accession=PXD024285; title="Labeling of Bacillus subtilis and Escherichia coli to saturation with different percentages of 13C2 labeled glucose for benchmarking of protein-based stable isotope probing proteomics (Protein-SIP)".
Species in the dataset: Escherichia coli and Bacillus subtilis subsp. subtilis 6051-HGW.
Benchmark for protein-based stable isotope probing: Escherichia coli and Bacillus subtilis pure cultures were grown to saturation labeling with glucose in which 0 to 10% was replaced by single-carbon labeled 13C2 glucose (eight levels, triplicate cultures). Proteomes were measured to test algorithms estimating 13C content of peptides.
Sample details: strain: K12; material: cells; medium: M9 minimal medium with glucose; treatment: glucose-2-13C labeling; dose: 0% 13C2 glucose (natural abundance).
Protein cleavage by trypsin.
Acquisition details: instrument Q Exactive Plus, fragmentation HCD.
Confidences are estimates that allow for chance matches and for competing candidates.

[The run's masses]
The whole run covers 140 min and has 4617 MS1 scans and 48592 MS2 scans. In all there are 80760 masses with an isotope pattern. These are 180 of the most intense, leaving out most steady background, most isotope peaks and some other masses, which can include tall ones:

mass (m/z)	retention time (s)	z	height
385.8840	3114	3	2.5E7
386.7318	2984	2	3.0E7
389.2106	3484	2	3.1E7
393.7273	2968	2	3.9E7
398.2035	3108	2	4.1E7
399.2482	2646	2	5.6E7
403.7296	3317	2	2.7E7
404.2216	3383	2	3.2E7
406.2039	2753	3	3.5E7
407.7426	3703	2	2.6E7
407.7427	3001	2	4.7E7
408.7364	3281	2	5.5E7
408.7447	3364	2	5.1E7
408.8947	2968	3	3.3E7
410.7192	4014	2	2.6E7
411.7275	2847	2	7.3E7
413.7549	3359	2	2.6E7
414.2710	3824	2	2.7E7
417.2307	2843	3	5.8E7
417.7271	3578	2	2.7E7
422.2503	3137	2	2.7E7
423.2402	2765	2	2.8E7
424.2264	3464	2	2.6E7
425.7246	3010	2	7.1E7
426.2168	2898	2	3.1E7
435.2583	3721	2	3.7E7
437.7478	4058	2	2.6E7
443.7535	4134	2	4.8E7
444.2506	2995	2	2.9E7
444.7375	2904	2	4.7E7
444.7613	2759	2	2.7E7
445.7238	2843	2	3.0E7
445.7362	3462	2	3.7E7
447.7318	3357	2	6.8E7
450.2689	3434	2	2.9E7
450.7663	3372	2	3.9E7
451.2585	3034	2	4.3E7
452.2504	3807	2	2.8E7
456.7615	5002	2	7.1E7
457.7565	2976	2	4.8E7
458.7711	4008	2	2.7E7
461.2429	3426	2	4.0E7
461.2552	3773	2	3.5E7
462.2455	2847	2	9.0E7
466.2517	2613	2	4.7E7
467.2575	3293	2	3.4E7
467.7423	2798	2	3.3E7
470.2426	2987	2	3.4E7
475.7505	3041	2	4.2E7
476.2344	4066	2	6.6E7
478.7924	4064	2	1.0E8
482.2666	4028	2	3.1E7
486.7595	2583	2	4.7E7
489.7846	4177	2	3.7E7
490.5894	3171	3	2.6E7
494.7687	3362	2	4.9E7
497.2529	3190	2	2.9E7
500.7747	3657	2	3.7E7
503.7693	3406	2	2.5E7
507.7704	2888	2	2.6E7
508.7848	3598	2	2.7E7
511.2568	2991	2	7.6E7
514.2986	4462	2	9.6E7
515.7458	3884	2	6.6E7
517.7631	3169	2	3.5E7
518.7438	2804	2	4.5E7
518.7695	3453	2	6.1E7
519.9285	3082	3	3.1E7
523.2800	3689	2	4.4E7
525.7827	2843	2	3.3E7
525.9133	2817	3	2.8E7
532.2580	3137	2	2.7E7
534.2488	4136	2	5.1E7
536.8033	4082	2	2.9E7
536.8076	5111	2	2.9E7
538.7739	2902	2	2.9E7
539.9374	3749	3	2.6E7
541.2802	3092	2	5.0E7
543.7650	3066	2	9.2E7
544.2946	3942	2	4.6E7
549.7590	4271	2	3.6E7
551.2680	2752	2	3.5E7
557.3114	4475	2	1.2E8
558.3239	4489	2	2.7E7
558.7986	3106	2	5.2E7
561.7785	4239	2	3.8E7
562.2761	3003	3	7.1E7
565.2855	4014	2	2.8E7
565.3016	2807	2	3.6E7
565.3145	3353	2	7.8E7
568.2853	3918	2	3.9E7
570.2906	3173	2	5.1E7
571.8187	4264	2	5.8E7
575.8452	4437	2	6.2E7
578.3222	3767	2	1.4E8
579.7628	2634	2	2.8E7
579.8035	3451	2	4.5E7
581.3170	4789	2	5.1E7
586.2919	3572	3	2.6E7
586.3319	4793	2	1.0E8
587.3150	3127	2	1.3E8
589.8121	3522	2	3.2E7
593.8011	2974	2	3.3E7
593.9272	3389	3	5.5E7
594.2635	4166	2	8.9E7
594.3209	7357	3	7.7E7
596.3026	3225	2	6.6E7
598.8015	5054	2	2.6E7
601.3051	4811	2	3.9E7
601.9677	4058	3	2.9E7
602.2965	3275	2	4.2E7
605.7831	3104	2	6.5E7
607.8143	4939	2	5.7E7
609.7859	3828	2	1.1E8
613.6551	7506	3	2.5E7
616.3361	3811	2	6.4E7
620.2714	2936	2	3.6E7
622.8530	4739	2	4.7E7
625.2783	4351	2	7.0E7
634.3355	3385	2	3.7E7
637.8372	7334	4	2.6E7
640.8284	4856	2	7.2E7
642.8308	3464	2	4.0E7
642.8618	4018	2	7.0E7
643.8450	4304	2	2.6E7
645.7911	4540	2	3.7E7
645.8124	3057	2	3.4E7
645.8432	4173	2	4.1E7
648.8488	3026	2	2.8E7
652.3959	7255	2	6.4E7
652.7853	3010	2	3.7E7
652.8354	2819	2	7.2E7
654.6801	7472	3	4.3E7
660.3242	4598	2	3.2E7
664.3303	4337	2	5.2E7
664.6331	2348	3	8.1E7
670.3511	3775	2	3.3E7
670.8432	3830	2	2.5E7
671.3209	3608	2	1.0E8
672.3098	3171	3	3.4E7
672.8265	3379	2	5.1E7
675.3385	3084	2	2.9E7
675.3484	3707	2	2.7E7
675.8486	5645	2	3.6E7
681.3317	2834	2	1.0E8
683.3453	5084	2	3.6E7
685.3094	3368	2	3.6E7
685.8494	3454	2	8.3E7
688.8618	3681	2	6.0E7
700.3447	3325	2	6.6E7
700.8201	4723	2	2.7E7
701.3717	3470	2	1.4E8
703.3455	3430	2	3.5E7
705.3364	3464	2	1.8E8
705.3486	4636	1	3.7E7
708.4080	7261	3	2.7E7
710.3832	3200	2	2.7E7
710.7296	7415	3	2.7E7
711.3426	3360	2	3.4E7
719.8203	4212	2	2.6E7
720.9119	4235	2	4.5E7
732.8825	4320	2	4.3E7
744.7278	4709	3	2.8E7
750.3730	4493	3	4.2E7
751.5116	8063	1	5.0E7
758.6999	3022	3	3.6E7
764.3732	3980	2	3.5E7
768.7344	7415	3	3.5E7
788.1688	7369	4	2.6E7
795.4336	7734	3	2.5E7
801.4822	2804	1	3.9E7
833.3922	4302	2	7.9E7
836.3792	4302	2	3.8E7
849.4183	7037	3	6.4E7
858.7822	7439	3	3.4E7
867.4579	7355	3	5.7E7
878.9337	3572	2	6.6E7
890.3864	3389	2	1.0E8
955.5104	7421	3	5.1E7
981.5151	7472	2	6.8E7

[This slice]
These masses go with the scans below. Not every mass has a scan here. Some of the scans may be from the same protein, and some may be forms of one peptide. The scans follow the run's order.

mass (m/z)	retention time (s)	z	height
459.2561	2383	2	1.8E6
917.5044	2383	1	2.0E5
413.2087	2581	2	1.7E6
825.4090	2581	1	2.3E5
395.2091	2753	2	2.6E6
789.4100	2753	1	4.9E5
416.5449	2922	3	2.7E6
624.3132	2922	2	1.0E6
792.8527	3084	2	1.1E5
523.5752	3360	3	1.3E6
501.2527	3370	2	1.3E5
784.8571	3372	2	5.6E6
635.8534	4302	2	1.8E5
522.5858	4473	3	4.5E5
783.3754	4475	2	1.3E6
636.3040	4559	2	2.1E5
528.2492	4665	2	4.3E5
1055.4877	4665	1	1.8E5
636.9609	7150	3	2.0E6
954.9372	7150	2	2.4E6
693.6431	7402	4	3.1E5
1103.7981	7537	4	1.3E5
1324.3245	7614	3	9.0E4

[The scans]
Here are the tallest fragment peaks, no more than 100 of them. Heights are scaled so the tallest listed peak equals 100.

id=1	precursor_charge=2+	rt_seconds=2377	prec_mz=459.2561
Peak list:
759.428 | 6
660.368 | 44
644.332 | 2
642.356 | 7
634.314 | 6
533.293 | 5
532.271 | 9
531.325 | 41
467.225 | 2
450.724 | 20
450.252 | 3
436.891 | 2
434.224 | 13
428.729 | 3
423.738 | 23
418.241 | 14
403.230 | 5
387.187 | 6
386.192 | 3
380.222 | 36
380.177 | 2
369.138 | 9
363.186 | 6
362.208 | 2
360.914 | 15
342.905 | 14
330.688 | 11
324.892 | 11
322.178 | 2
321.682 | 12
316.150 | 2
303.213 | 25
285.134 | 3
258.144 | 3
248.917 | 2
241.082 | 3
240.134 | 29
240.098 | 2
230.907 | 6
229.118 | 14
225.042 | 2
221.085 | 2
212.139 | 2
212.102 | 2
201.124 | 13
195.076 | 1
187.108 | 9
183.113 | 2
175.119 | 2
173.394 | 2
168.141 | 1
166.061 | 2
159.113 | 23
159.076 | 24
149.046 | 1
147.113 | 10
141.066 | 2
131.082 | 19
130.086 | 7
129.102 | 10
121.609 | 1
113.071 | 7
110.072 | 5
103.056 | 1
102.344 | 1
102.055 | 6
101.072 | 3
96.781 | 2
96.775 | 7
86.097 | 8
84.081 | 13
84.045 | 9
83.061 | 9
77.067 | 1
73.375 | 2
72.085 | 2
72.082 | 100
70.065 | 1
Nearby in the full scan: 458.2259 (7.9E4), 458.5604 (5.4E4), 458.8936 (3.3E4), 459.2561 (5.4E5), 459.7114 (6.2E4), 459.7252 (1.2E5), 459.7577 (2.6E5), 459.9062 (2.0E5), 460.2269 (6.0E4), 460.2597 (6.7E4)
Peak assignments: 147.113 [y1 +K] | 303.213 [y2 +R] | 418.241 [y3 +D] | 531.325 [y4 +I] | 660.368 [y5 +E] | 330.688 [y5 2+] | 380.222 [y6 2+ +V] | 423.738 [y7 2+ +S] | 159.076 [b2 +AS] | 258.144 [b3 +V] | 387.187 [b4 +E] | 129.102 [y1-H2O] | 130.086 [y1-NH3] | 642.356 [y5-H2O] | 321.682 [y5-H2O 2+] | 141.066 [b2-H2O] | 240.134 [b3-H2O] | 131.082 [a2] | 450.252 [p-H2O 2+] | 159.113 [int(SV-CO)] | 187.108 [int(SV)] | 201.124 [int(VE-CO)] | 229.118 [int(VE)] | 316.150 [int(SVE)] | 72.082 [immonium V] | 84.045 [immonium E-H2O] | 84.081 [immonium K-NH3] | 86.097 [immonium L/I] | 102.055 [immonium E]
Likeliest peptide: ASVEIDRK
Conf.: 0.99
From: Large ribosomal subunit protein bL20 (rplT, P0A7L5)

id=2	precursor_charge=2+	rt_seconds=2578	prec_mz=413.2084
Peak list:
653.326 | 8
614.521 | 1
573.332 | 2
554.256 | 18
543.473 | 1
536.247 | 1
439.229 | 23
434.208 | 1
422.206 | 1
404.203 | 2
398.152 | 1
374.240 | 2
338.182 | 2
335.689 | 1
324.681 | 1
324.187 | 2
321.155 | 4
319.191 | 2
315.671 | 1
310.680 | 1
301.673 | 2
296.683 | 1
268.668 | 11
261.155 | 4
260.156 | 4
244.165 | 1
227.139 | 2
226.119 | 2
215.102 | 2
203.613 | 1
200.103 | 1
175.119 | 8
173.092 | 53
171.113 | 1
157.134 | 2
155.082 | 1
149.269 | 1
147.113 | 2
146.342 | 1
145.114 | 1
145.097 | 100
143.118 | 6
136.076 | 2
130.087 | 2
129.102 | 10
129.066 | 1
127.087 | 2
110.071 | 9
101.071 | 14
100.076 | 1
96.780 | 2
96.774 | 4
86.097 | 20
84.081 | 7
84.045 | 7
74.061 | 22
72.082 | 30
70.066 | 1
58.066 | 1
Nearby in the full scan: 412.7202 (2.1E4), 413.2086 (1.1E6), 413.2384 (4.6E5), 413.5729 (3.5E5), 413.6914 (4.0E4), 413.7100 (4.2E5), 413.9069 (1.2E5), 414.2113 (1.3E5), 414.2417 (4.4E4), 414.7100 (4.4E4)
Peak assignments: 175.119 [y1 +R] | 338.182 [y2 +Y] | 439.229 [y3 +T] | 554.256 [y4 +D] | 653.326 [y5 +V] | 173.092 [b2 +TA] | 321.155 [y2-NH3] | 422.206 [y3-NH3] | 536.247 [y4-H2O] | 155.082 [b2-H2O] | 74.061 [a1] | 145.097 [a2] | 244.165 [a3] | 404.203 [p-H2O 2+] | 143.118 [int(AV-CO)] | 171.113 [int(AV)] | 215.102 [int(VD)] | 72.082 [immonium V] | 136.076 [immonium Y]
Likeliest peptide: TAVDTYR
Conf.: 0.99
From: Aconitate hydratase B (acnB, P36683)

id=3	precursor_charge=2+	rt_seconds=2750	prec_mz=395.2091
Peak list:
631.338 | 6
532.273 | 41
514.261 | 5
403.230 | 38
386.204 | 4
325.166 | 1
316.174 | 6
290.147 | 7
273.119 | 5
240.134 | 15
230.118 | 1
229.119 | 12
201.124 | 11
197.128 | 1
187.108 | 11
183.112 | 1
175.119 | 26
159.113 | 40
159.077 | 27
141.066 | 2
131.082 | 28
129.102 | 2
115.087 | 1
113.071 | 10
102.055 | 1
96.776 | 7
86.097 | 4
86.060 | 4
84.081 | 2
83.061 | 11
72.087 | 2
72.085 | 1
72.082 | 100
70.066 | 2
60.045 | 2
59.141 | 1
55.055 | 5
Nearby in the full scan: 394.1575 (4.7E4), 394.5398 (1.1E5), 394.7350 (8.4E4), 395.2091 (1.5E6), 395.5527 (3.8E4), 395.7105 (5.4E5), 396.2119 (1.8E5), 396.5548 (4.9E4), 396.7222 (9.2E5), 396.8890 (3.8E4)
Relative to scan 1, the neutral mass is about 128.09 Da lighter. Shared peaks include that scan's b2. Moved by the same mass, divided by the ion's charge: scan 1's y2 to 175.119 (y1 here), y3 to 290.147 (y2 here), y4 to 403.230 (y3 here), y5 to 532.273 (y4 here), y6 2+ to 316.174 (y5 2+ here).
Peak assignments: 175.119 [y1 +R] | 290.147 [y2 +D] | 403.230 [y3 +I] | 532.273 [y4 +E] | 631.338 [y5 +V] | 316.174 [y5 2+] | 159.077 [b2 +AS] | 273.119 [y2-NH3] | 514.261 [y4-H2O] | 141.066 [b2-H2O] | 240.134 [b3-H2O] | 131.082 [a2] | 386.204 [p-H2O 2+] | 159.113 [int(SV-CO)] | 187.108 [int(SV)] | 201.124 [int(VE-CO)] | 229.119 [int(VE)] | 60.045 [immonium S] | 72.082 [immonium V] | 86.097 [immonium L/I] | 102.055 [immonium E]
Likeliest peptide: ASVEIDR
Conf.: 0.99
From: Large ribosomal subunit protein bL20 (rplT, P0A7L5)

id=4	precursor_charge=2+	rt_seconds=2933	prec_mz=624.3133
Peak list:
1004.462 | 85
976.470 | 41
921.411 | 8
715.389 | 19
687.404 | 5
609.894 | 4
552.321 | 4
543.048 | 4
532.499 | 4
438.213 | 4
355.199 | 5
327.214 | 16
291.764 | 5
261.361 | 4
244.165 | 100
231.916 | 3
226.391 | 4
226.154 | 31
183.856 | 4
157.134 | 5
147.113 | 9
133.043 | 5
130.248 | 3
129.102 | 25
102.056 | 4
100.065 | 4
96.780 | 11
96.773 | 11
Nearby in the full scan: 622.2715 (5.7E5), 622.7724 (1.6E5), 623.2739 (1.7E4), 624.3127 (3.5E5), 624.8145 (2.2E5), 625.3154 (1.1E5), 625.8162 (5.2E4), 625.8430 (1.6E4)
Peak assignments: 147.113 [y1 +K] | 244.165 [y2 +P] | 921.411 [y8] | 327.214 [b3 +GIR] | 552.321 [b6 +PGA] | 715.389 [b7 +Y] | 438.213 [b8 2+ +C(cam)] | 1004.462 [b9 +E] | 129.102 [y1-H2O] | 226.154 [y2-H2O] | 355.199 [y3-H2O] | 976.470 [a9] | 102.056 [immonium E] | 133.043 [immonium C(cam)]
Likeliest peptide: GIRPGAYC(cam)EPK
Conf.: 0.99
From: Aconitate hydratase B (acnB, P36683)

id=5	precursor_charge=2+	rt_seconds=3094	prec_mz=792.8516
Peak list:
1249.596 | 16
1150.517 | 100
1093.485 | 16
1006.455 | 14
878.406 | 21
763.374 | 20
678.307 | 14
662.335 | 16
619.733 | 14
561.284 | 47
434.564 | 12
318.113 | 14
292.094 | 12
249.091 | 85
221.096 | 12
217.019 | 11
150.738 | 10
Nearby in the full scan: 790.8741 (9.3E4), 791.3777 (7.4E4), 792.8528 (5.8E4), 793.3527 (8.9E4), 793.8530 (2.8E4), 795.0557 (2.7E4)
Peak assignments: 561.284 [y5] | 662.335 [y6 +T] | 763.374 [y7 +T] | 878.406 [y8 +D] | 1006.455 [y9 +Q] | 1093.485 [y10 +S] | 1150.517 [y11 +G] | 1249.596 [y12 +V] | 249.091 [b2 +M(ox)T] | 318.113 [b3-H2O] | 221.096 [a2]
Likeliest peptide: M(ox)TSVGSQDTTGPMTR
Conf.: 0.99
From: Aconitate hydratase B (acnB, P36683)

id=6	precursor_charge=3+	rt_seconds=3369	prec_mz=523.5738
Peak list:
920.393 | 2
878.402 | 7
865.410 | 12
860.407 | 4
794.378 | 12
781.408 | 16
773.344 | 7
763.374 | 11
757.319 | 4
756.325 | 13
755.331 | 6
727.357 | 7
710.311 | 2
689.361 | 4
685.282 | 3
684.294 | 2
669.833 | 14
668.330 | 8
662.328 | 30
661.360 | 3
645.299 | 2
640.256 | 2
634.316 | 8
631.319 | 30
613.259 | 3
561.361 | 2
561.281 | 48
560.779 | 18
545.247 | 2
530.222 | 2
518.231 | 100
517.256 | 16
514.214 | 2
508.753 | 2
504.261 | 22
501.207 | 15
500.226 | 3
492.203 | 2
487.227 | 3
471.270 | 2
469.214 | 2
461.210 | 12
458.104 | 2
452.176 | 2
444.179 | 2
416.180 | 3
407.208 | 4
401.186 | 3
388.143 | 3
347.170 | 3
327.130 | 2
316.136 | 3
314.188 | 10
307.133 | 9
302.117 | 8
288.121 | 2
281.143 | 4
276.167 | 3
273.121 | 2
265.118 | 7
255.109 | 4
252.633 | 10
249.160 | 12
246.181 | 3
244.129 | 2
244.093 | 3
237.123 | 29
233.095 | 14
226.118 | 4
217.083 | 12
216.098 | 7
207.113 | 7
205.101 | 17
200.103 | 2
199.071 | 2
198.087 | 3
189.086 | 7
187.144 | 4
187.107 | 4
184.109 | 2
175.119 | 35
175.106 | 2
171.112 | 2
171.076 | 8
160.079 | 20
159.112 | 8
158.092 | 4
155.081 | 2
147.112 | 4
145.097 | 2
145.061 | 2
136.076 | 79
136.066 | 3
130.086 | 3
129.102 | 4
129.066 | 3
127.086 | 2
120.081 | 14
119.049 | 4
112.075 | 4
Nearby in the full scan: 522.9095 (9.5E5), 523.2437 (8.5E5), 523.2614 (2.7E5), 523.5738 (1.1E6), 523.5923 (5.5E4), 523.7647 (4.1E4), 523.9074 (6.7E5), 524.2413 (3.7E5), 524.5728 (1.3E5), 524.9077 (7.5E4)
Against scan 5, this peptide measures about 15.99 Da lighter. Recurring here: that scan's y5, y6, y7 and y8. Moved by the same mass: that scan's b2 to 233.095.
Peak assignments: 175.119 [y1 +R] | 276.167 [y2 +T] | 407.208 [y3 +M] | 504.261 [y4 +P] | 252.633 [y4 2+] | 561.281 [y5 +G] | 281.143 [y5 2+] | 662.328 [y6 +T] | 763.374 [y7 +T] | 878.402 [y8 +D] | 233.095 [b2 +MT] | 158.092 [y1-NH3] | 487.227 [y4-NH3] | 645.299 [y6-NH3] | 302.117 [b3-H2O] | 401.186 [b4-H2O] | 205.101 [a2] | 226.118 [int(SVG-H2O)] | 244.129 [int(SVG)] | 255.109 [int(GSQ-H2O)] | 273.121 [int(GSQ)] | 388.143 [int(GSQD)]
Likeliest peptide: MTSVGSQDTTGPMTR
Conf.: 0.99
From: Aconitate hydratase B (acnB, P36683)
Probably co-isolated: TDAQNTAAYIGNGDR, charge 3, m/z 522.91; its peaks: 217.083 [b2] | 288.121 [b3] | 416.180 [b4] | 461.210 [y4] | 518.231 [y5] | 530.222 [b5] | 631.319 [y6] | 773.344 [b8] | 794.378 [y7] | 865.410 [y8]

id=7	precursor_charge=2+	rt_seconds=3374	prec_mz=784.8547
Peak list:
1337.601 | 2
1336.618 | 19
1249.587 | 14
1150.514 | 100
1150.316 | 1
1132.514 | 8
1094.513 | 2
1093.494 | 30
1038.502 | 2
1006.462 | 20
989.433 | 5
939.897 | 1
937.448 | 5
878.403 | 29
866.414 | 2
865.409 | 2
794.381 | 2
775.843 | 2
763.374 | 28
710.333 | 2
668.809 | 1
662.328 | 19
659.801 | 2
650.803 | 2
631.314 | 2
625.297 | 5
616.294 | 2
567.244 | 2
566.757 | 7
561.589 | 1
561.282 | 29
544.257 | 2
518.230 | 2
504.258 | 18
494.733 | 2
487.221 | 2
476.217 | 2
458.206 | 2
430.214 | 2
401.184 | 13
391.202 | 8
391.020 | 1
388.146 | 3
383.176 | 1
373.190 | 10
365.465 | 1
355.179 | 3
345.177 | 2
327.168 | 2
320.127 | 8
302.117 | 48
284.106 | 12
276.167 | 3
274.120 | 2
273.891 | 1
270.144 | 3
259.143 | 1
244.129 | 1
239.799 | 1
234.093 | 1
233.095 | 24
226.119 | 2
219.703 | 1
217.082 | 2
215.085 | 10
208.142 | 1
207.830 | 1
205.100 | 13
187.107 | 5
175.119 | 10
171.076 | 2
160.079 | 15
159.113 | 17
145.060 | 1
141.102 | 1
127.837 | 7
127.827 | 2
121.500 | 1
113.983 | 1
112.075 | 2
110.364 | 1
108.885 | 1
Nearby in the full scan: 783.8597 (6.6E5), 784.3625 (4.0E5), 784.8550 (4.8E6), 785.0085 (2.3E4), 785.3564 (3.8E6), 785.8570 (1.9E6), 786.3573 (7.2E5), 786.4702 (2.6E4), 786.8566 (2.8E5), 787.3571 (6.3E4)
The same neutral mass as scan 6, at another charge and at about the same time. The peaks in common include that scan's b2, y1, y2, y4, y5, y6, y7 and y8.
Peak assignments: 175.119 [y1 +R] | 276.167 [y2 +T] | 504.258 [y4 +PM] | 561.282 [y5 +G] | 662.328 [y6 +T] | 763.374 [y7 +T] | 878.403 [y8 +D] | 1006.462 [y9 +Q] | 1093.494 [y10 +S] | 1150.514 [y11 +G] | 1249.587 [y12 +V] | 625.297 [y12 2+] | 1336.618 [y13 +S] | 668.809 [y13 2+] | 233.095 [b2 +MT] | 320.127 [b3 +S] | 476.217 [b5 +VG] | 259.143 [y2-NH3] | 544.257 [y5-NH3] | 373.190 [y7-H2O 2+] | 989.433 [y9-NH3] | 494.733 [y9-H2O 2+] | 1132.514 [y11-H2O] | 566.757 [y11-H2O 2+] | 567.244 [y11-NH3 2+] | 616.294 [y12-H2O 2+] | 659.801 [y13-H2O 2+] | 710.333 [y14-H2O 2+] | 215.085 [b2-H2O] | 302.117 [b3-H2O] | 401.184 [b4-H2O] | 458.206 [b5-H2O] | 205.100 [a2] | 775.843 [p-H2O 2+] | 145.060 [int(GS)] | 159.113 [int(SV-CO)] | 187.107 [int(SV)] | 217.082 [int(DT)] | 226.119 [int(SVG-H2O)] | 244.129 [int(SVG)] | 345.177 [int(TSVG)] | 388.146 [int(GSQD)]
Likeliest peptide: MTSVGSQDTTGPMTR
Conf.: 0.99
From: Aconitate hydratase B (acnB, P36683)

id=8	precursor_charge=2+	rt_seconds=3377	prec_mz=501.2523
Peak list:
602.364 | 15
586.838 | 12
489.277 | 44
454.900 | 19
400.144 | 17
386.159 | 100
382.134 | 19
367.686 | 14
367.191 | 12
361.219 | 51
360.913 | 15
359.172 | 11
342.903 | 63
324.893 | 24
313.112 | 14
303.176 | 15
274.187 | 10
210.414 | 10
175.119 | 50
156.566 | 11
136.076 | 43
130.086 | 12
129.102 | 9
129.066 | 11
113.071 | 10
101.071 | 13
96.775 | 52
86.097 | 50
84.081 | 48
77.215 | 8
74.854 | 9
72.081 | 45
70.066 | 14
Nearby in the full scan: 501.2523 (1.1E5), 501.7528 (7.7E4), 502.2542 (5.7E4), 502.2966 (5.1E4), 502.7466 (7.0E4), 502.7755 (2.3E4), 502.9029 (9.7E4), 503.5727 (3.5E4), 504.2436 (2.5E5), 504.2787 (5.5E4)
Peak assignments: 175.119 [y1 +R] | 274.187 [y2 +V] | 361.219 [y3 +S] | 489.277 [y4 +Q] | 602.364 [y5 +L] | 313.112 [b4] | 400.144 [b5 +S] | 382.134 [b5-H2O] | 72.081 [immonium V] | 86.097 [immonium L/I] | 101.071 [immonium Q]
Likeliest peptide: (pyro)-QSGGSLQSVR
Conf.: 0.99
From: Flagellar P-ring protein (flgI, P58203)

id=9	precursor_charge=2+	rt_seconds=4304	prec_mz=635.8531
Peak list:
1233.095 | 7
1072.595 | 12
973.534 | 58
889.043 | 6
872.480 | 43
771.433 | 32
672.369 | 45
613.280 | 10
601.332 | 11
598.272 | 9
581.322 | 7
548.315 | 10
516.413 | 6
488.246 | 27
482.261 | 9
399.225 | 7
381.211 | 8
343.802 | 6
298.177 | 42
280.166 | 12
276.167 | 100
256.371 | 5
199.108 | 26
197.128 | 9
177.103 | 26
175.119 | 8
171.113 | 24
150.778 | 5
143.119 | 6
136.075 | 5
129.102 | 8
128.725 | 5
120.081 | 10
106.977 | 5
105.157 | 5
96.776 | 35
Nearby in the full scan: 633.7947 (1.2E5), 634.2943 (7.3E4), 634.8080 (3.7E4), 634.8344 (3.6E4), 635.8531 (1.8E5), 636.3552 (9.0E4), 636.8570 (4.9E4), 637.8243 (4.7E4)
Peak assignments: 175.119 [y1 +R] | 276.167 [y2 +T] | 488.246 [y4 +PD] | 601.332 [y5 +I] | 672.369 [y6 +A] | 771.433 [y7 +V] | 872.480 [y8 +T] | 973.534 [y9 +T] | 1072.595 [y10 +V] | 199.108 [b2 +TP] | 298.177 [b3 +V] | 399.225 [b4 +T] | 280.166 [b3-H2O] | 381.211 [b4-H2O] | 482.261 [b5-H2O] | 171.113 [a2] | 197.128 [int(PV)]
Likeliest peptide: TPVTTVAIPDTR
Conf.: 0.99
From: ATP-dependent DNA helicase RecG (recG, Q8XD86)

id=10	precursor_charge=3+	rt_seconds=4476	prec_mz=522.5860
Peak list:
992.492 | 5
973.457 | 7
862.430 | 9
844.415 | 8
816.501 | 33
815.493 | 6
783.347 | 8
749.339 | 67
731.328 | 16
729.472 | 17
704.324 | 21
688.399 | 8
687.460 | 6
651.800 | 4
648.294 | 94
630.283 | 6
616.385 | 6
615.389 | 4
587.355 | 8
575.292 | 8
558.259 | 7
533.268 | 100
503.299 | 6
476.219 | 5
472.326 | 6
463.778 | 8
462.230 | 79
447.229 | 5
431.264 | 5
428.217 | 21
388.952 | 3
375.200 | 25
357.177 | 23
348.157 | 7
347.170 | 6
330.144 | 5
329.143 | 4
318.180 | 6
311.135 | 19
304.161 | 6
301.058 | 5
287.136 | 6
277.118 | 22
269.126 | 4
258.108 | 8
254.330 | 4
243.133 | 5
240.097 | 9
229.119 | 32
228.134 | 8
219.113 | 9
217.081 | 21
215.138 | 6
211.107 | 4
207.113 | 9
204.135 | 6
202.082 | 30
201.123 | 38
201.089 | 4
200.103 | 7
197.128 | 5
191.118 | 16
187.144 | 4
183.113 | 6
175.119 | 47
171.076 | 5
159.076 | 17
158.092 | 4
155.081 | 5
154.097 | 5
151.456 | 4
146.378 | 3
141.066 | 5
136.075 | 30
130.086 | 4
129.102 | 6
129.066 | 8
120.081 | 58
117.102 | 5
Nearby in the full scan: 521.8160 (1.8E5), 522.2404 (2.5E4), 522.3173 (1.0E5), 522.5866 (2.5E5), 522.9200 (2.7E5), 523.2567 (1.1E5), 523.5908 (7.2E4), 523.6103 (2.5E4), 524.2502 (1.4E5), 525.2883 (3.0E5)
Peak assignments: 175.119 [y1 +R] | 304.161 [y2 +E] | 375.200 [y3 +A] | 462.230 [y4 +S] | 533.268 [y5 +A] | 648.294 [y6 +D] | 749.339 [y7 +T] | 862.430 [y8 +L] | 229.119 [b2 +VE] | 357.177 [b3 +Q] | 428.217 [b4 +A] | 704.324 [b6 +FE] | 158.092 [y1-NH3] | 287.136 [y2-NH3] | 630.283 [y6-H2O] | 731.328 [y7-H2O] | 844.415 [y8-H2O] | 973.457 [y9-H2O] | 211.107 [b2-H2O] | 558.259 [b5-NH3] | 201.123 [a2] | 141.066 [int(AS-H2O)] | 159.076 [int(AS)] | 187.144 [int(LT-CO)] | 191.118 [int(AF-CO)] | 197.128 [int(LT-H2O)] | 200.103 [int(QA)] | 201.089 [int(AE)] | 215.138 [int(LT)] | 217.081 [int(TD)] | 219.113 [int(AF)] | 240.097 [int(EQ-H2O)] | 243.133 [int(EL)] | 258.108 [int(EQ)] | 277.118 [int(FE)] | 311.135 [int(EQA-H2O)] | 329.143 [int(EQA)] | 330.144 [int(AFE-H2O)] | 347.170 [int(QAF)] | 348.157 [int(AFE)] | 120.081 [immonium F]
Likeliest peptide: VEQAFELTDASAER
Conf.: 0.99
From: Aconitate hydratase B (acnB, P36683)
Probably co-isolated: AYEDAETVTGVINGK, charge 3, m/z 522.93; its peaks: 204.135 [y2] | 318.180 [y3] | 431.264 [y4] | 587.355 [y6] | 688.399 [y7]

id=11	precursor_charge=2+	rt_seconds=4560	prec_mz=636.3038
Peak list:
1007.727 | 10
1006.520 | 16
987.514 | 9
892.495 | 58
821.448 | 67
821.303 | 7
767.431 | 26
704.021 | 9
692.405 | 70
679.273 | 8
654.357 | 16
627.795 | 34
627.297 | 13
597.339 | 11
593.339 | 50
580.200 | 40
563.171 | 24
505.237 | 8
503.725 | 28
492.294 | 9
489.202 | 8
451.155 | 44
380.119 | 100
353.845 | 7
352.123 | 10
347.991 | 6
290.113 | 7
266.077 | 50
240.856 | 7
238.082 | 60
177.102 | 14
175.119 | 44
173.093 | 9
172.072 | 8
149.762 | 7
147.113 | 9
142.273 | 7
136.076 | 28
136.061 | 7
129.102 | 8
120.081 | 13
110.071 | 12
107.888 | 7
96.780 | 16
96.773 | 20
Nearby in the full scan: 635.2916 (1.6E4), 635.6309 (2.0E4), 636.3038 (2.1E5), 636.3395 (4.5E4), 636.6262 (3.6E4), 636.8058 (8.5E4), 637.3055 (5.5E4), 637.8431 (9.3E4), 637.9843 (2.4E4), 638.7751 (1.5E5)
Peak assignments: -
Likeliest peptide: no reliable match

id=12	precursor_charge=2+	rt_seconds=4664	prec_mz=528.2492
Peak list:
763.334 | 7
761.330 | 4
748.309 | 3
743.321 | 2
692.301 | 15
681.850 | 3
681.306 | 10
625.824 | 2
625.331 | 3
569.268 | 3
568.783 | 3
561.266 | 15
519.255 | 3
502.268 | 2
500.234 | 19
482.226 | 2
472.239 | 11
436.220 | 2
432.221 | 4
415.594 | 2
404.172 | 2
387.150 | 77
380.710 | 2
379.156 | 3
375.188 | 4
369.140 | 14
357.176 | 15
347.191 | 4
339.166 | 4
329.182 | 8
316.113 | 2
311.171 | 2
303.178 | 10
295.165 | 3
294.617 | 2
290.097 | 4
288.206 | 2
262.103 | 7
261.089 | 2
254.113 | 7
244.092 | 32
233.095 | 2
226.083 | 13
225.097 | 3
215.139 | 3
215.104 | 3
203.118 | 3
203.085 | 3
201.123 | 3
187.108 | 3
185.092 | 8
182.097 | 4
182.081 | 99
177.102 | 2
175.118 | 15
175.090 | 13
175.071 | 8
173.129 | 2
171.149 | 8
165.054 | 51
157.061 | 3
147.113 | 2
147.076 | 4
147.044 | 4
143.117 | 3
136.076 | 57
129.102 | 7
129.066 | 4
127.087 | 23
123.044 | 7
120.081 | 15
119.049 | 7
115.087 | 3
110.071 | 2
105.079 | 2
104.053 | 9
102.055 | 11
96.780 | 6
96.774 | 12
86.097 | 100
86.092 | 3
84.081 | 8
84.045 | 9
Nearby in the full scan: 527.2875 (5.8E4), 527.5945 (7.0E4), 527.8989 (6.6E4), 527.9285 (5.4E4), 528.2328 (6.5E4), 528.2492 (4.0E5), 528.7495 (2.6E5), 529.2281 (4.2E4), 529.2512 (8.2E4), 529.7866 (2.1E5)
Peak assignments: 182.081 [y1 +Y] | 295.165 [y2 +I] | 681.306 [y6] | 175.071 [b2 +SS] | 262.103 [b3 +S] | 375.188 [b4 +L] | 472.239 [b5 +P] | 761.330 [b8 +SSD] | 157.061 [b2-H2O] | 244.092 [b3-H2O] | 357.176 [b4-H2O] | 743.321 [b8-H2O] | 147.076 [a2] | 347.191 [a4] | 173.129 [int(SL-CO)] | 185.092 [int(PS)] | 201.123 [int(SL)] | 290.097 [int(SSD)] | 387.150 [int(PSSD)] | 500.234 [int(PSSDI)] | 86.097 [immonium L/I] | 136.076 [immonium Y]
Likeliest peptide: SSSLPSSDIY
Conf.: 0.99
From: Regulator of sigma S factor FliZ (fliZ, P52627)

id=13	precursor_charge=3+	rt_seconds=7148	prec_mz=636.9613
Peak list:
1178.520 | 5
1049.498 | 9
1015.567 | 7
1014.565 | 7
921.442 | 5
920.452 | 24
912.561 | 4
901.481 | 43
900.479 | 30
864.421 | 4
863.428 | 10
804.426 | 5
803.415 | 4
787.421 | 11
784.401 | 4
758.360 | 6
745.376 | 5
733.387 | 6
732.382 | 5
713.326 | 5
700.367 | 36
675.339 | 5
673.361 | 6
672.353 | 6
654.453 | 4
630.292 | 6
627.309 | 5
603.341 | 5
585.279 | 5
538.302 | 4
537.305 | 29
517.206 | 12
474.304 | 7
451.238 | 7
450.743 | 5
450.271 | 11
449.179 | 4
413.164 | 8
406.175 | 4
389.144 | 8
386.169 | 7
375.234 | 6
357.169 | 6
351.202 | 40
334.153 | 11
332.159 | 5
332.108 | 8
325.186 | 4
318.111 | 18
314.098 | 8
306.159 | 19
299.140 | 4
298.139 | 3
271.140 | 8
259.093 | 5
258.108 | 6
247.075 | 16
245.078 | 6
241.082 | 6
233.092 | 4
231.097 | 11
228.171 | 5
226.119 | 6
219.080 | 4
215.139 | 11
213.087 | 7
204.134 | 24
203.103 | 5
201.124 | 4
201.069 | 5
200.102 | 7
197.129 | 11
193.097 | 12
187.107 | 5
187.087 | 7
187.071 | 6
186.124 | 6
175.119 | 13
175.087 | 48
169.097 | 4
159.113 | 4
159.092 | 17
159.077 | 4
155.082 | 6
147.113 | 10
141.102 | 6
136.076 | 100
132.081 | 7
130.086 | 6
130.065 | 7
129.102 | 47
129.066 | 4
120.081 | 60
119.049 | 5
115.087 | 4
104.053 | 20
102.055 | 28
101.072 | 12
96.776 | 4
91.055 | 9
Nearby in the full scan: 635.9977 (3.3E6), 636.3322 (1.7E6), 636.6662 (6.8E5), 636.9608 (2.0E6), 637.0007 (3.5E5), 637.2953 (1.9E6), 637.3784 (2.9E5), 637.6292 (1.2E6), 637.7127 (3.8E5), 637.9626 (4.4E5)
Peak assignments: 147.113 [y1 +K] | 204.134 [y2 +G] | 351.202 [y3 +F] | 450.271 [y4 +V] | 537.305 [y5 +S] | 700.367 [y6 +Y] | 863.428 [y7 +Y] | 920.452 [y8 +G] | 1049.498 [y9 +E] | 247.075 [b2 +MD] | 318.111 [b3 +A] | 517.206 [b5 +AQ] | 630.292 [b6 +L] | 129.102 [y1-H2O] | 130.086 [y1-NH3] | 186.124 [y2-H2O] | 187.107 [y2-NH3] | 713.326 [b7-H2O] | 219.080 [a2] | 159.077 [int(DA-CO)] | 187.071 [int(DA)] | 197.129 [int(LT-H2O)] | 200.102 [int(AQ)] | 203.103 [int(TE-CO)] | 213.087 [int(TE-H2O)] | 215.139 [int(LT)] | 231.097 [int(TE)] | 241.082 [int(EE-H2O)] | 258.108 [int(DAA)] | 259.093 [int(EE)] | 271.140 [int(AAQ)] | 386.169 [int(DAAQ)] | 101.072 [immonium Q] | 102.055 [immonium E] | 104.053 [immonium M] | 120.081 [immonium F] | 136.076 [immonium Y]
Likeliest peptide: MDAAQLTEEGYYSVFGK
Conf.: 0.99
From: Aconitate hydratase B (acnB, P36683)
Probably co-isolated: FWDESVKIPAEEVTVR, charge 3, m/z 635.66; its peaks: 175.119 [y1] | 334.153 [b2] | 375.234 [y3] | 449.179 [b3] | 474.304 [y4] | 900.479 [y8]

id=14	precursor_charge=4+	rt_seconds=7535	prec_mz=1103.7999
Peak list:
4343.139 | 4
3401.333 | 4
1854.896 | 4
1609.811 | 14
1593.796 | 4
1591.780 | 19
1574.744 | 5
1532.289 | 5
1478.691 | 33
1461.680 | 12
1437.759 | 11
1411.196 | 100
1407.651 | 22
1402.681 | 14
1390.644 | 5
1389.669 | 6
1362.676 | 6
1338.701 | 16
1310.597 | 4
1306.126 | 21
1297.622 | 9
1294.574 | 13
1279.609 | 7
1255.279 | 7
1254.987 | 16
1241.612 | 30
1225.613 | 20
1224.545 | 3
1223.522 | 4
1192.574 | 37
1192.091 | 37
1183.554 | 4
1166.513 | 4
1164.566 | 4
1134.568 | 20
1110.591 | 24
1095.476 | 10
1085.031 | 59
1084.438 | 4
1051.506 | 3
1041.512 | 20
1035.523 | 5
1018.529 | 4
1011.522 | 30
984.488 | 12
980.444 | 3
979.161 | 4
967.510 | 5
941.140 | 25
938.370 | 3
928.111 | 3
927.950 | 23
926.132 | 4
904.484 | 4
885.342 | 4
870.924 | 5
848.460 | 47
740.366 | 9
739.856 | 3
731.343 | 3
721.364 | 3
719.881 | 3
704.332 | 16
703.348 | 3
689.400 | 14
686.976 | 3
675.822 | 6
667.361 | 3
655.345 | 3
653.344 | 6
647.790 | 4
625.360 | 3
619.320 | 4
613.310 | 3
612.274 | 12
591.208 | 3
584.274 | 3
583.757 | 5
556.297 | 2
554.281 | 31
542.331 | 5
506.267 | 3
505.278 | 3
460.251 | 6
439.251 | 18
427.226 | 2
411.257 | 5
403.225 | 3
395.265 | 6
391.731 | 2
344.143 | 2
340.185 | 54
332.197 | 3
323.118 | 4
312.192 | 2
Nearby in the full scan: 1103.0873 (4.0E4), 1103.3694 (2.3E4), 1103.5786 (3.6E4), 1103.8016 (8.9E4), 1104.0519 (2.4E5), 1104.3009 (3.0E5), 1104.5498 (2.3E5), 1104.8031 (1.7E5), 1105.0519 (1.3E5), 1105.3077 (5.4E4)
Peak assignments: 403.225 [y3 +EVR] | 460.251 [y4 +G] | 848.460 [y7 +PYK] | 1011.522 [y8 +Y] | 506.267 [y8 2+] | 1110.591 [y9 +V] | 1225.613 [y10 +D] | 613.310 [y10 2+] | 1338.701 [y11 +I] | 1437.759 [y12 +V] | 1609.811 [y14 +GD] | 870.924 [y15 2+ +M] | 1854.896 [y16 +N] | 927.950 [y16 2+] | 984.488 [y17 2+ +L] | 1041.512 [y18 2+ +N] | 1085.031 [y19 2+ +S] | 1134.568 [y20 2+ +V] | 1192.091 [y21 2+ +D] | 1241.612 [y22 2+ +V] | 1306.126 [y23 2+ +E] | 1362.676 [y24 2+ +I] | 1411.196 [y25 2+ +P] | 941.140 [y25 3+] | 395.265 [b4] | 542.331 [b5 +F] | 689.400 [b6 +F] | 904.484 [b8 +NT] | 1035.523 [b9 +M] | 1164.566 [b10 +E] | 1279.609 [b11 +D] | 1407.651 [b13 +AG] | 1478.691 [b14 +A] | 1591.780 [b15 +L] | 1183.554 [y21-NH3 2+] | 1297.622 [y23-NH3 2+] | 1402.681 [y25-NH3 2+] | 1390.644 [b13-NH3] | 1461.680 [b14-NH3] | 1574.744 [b15-NH3] | 340.185 [int(PIE)] | 344.143 [int(EVD)] | 439.251 [int(PIEV)] | 505.278 [int(PIFF)] | 554.281 [int(PIEVD)] | 619.320 [int(PIFFN)] | 653.344 [int(PIEVDV)]
Likeliest peptide: IAPIFFNTMEDAGALPIEVDVSNLNMGDVIDVYPYKGEVR
Conf.: 0.99
From: Aconitate hydratase B (acnB, P36683)

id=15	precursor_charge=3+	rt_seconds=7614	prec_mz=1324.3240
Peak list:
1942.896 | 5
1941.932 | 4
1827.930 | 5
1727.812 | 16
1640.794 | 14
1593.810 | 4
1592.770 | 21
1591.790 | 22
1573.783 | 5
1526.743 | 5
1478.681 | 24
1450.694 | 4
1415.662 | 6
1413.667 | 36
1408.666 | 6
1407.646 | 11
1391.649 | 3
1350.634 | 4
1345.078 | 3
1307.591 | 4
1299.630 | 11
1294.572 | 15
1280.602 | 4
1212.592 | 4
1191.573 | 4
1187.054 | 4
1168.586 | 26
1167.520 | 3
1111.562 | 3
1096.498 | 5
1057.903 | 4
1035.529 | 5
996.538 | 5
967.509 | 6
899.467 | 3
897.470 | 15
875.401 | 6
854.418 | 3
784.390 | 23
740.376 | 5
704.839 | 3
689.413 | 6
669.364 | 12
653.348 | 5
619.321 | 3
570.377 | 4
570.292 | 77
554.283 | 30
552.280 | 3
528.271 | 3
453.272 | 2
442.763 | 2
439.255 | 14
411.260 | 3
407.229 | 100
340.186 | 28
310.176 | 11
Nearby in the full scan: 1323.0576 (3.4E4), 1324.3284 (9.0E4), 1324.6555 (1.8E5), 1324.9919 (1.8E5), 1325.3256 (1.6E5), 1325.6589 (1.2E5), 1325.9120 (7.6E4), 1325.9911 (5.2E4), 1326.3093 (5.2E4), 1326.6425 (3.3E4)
Against scan 14, the neutral mass is about 441.22 Da lighter. The peaks in common include scan 14's b9, b13, b14 and b15. Shifted by that mass: scan 14's y7 to 407.229 (y3 here), y8 to 570.292 (y4 here), y9 to 669.364 (y5 here), y10 to 784.390 (y6 here), y11 to 897.470 (y7 here).
Peak assignments: 310.176 [y2 +YK] | 407.229 [y3 +P] | 570.292 [y4 +Y] | 669.364 [y5 +V] | 784.390 [y6 +D] | 897.470 [y7 +I] | 996.538 [y8 +V] | 1111.562 [y9 +D] | 1168.586 [y10 +G] | 1299.630 [y11 +M] | 1413.667 [y12 +N] | 1526.743 [y13 +L] | 1640.794 [y14 +N] | 1727.812 [y15 +S] | 1941.932 [y17 +DV] | 1035.529 [b9] | 1350.634 [b12 +EDA] | 1407.646 [b13 +G] | 1478.681 [b14 +A] | 1591.790 [b15 +L] | 552.280 [y4-H2O] | 1573.783 [b15-H2O] | 1450.694 [a14] | 340.186 [int(PIE)] | 439.255 [int(PIEV)] | 453.272 [int(LPIE)] | 554.283 [int(PIEVD)] | 619.321 [int(PIFFN)] | 653.348 [int(PIEVDV)]
Likeliest peptide: IAPIFFNTMEDAGALPIEVDVSNLNMGDVIDVYPYK
Conf.: 0.99
From: Aconitate hydratase B (acnB, P36683)

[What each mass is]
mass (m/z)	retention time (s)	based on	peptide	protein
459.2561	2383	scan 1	ASVEIDRK	rplT
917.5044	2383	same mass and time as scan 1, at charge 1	ASVEIDRK	rplT
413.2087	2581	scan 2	TAVDTYR	acnB
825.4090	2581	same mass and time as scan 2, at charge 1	TAVDTYR	acnB
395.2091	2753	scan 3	ASVEIDR	rplT
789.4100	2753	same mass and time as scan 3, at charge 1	ASVEIDR	rplT
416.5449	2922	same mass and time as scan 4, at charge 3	GIRPGAYC(cam)EPK	acnB
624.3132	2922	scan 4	GIRPGAYC(cam)EPK	acnB
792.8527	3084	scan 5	M(ox)TSVGSQDTTGPMTR	acnB
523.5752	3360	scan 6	MTSVGSQDTTGPMTR	acnB
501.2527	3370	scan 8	(pyro)-QSGGSLQSVR	flgI
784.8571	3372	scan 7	MTSVGSQDTTGPMTR	acnB
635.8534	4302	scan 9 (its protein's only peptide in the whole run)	TPVTTVAIPDTR	recG (rests on one peptide)
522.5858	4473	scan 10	VEQAFELTDASAER	acnB
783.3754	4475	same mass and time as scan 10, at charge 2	VEQAFELTDASAER	acnB
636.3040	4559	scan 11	unlabelled	-
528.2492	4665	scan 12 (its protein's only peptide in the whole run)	SSSLPSSDIY	fliZ (rests on one peptide)
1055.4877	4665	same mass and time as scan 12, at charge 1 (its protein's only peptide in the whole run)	SSSLPSSDIY	fliZ (rests on one peptide)
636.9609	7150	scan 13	MDAAQLTEEGYYSVFGK	acnB
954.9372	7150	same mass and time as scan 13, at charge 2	MDAAQLTEEGYYSVFGK	acnB
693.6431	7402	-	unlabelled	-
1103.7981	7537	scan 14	IAPIFFNTMEDAGALPIEVDVSNLNMGDVIDVYPYKGEVR	acnB
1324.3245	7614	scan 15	IAPIFFNTMEDAGALPIEVDVSNLNMGDVIDVYPYK	acnB

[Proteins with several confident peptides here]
- Scans 1 and 3: 2 peptides of Large ribosomal subunit protein bL20 (rplT, P0A7L5). These scans cover residues 86-93 of its 118 residues.
- Scans 2, 4, 5, 6, 7, 10, 13, 14 and 15: 7 peptides of Aconitate hydratase B (acnB, P36683). These scans cover residues 278-317, 397-422, 589-602, 743-759 and 836-842 of its 865 residues.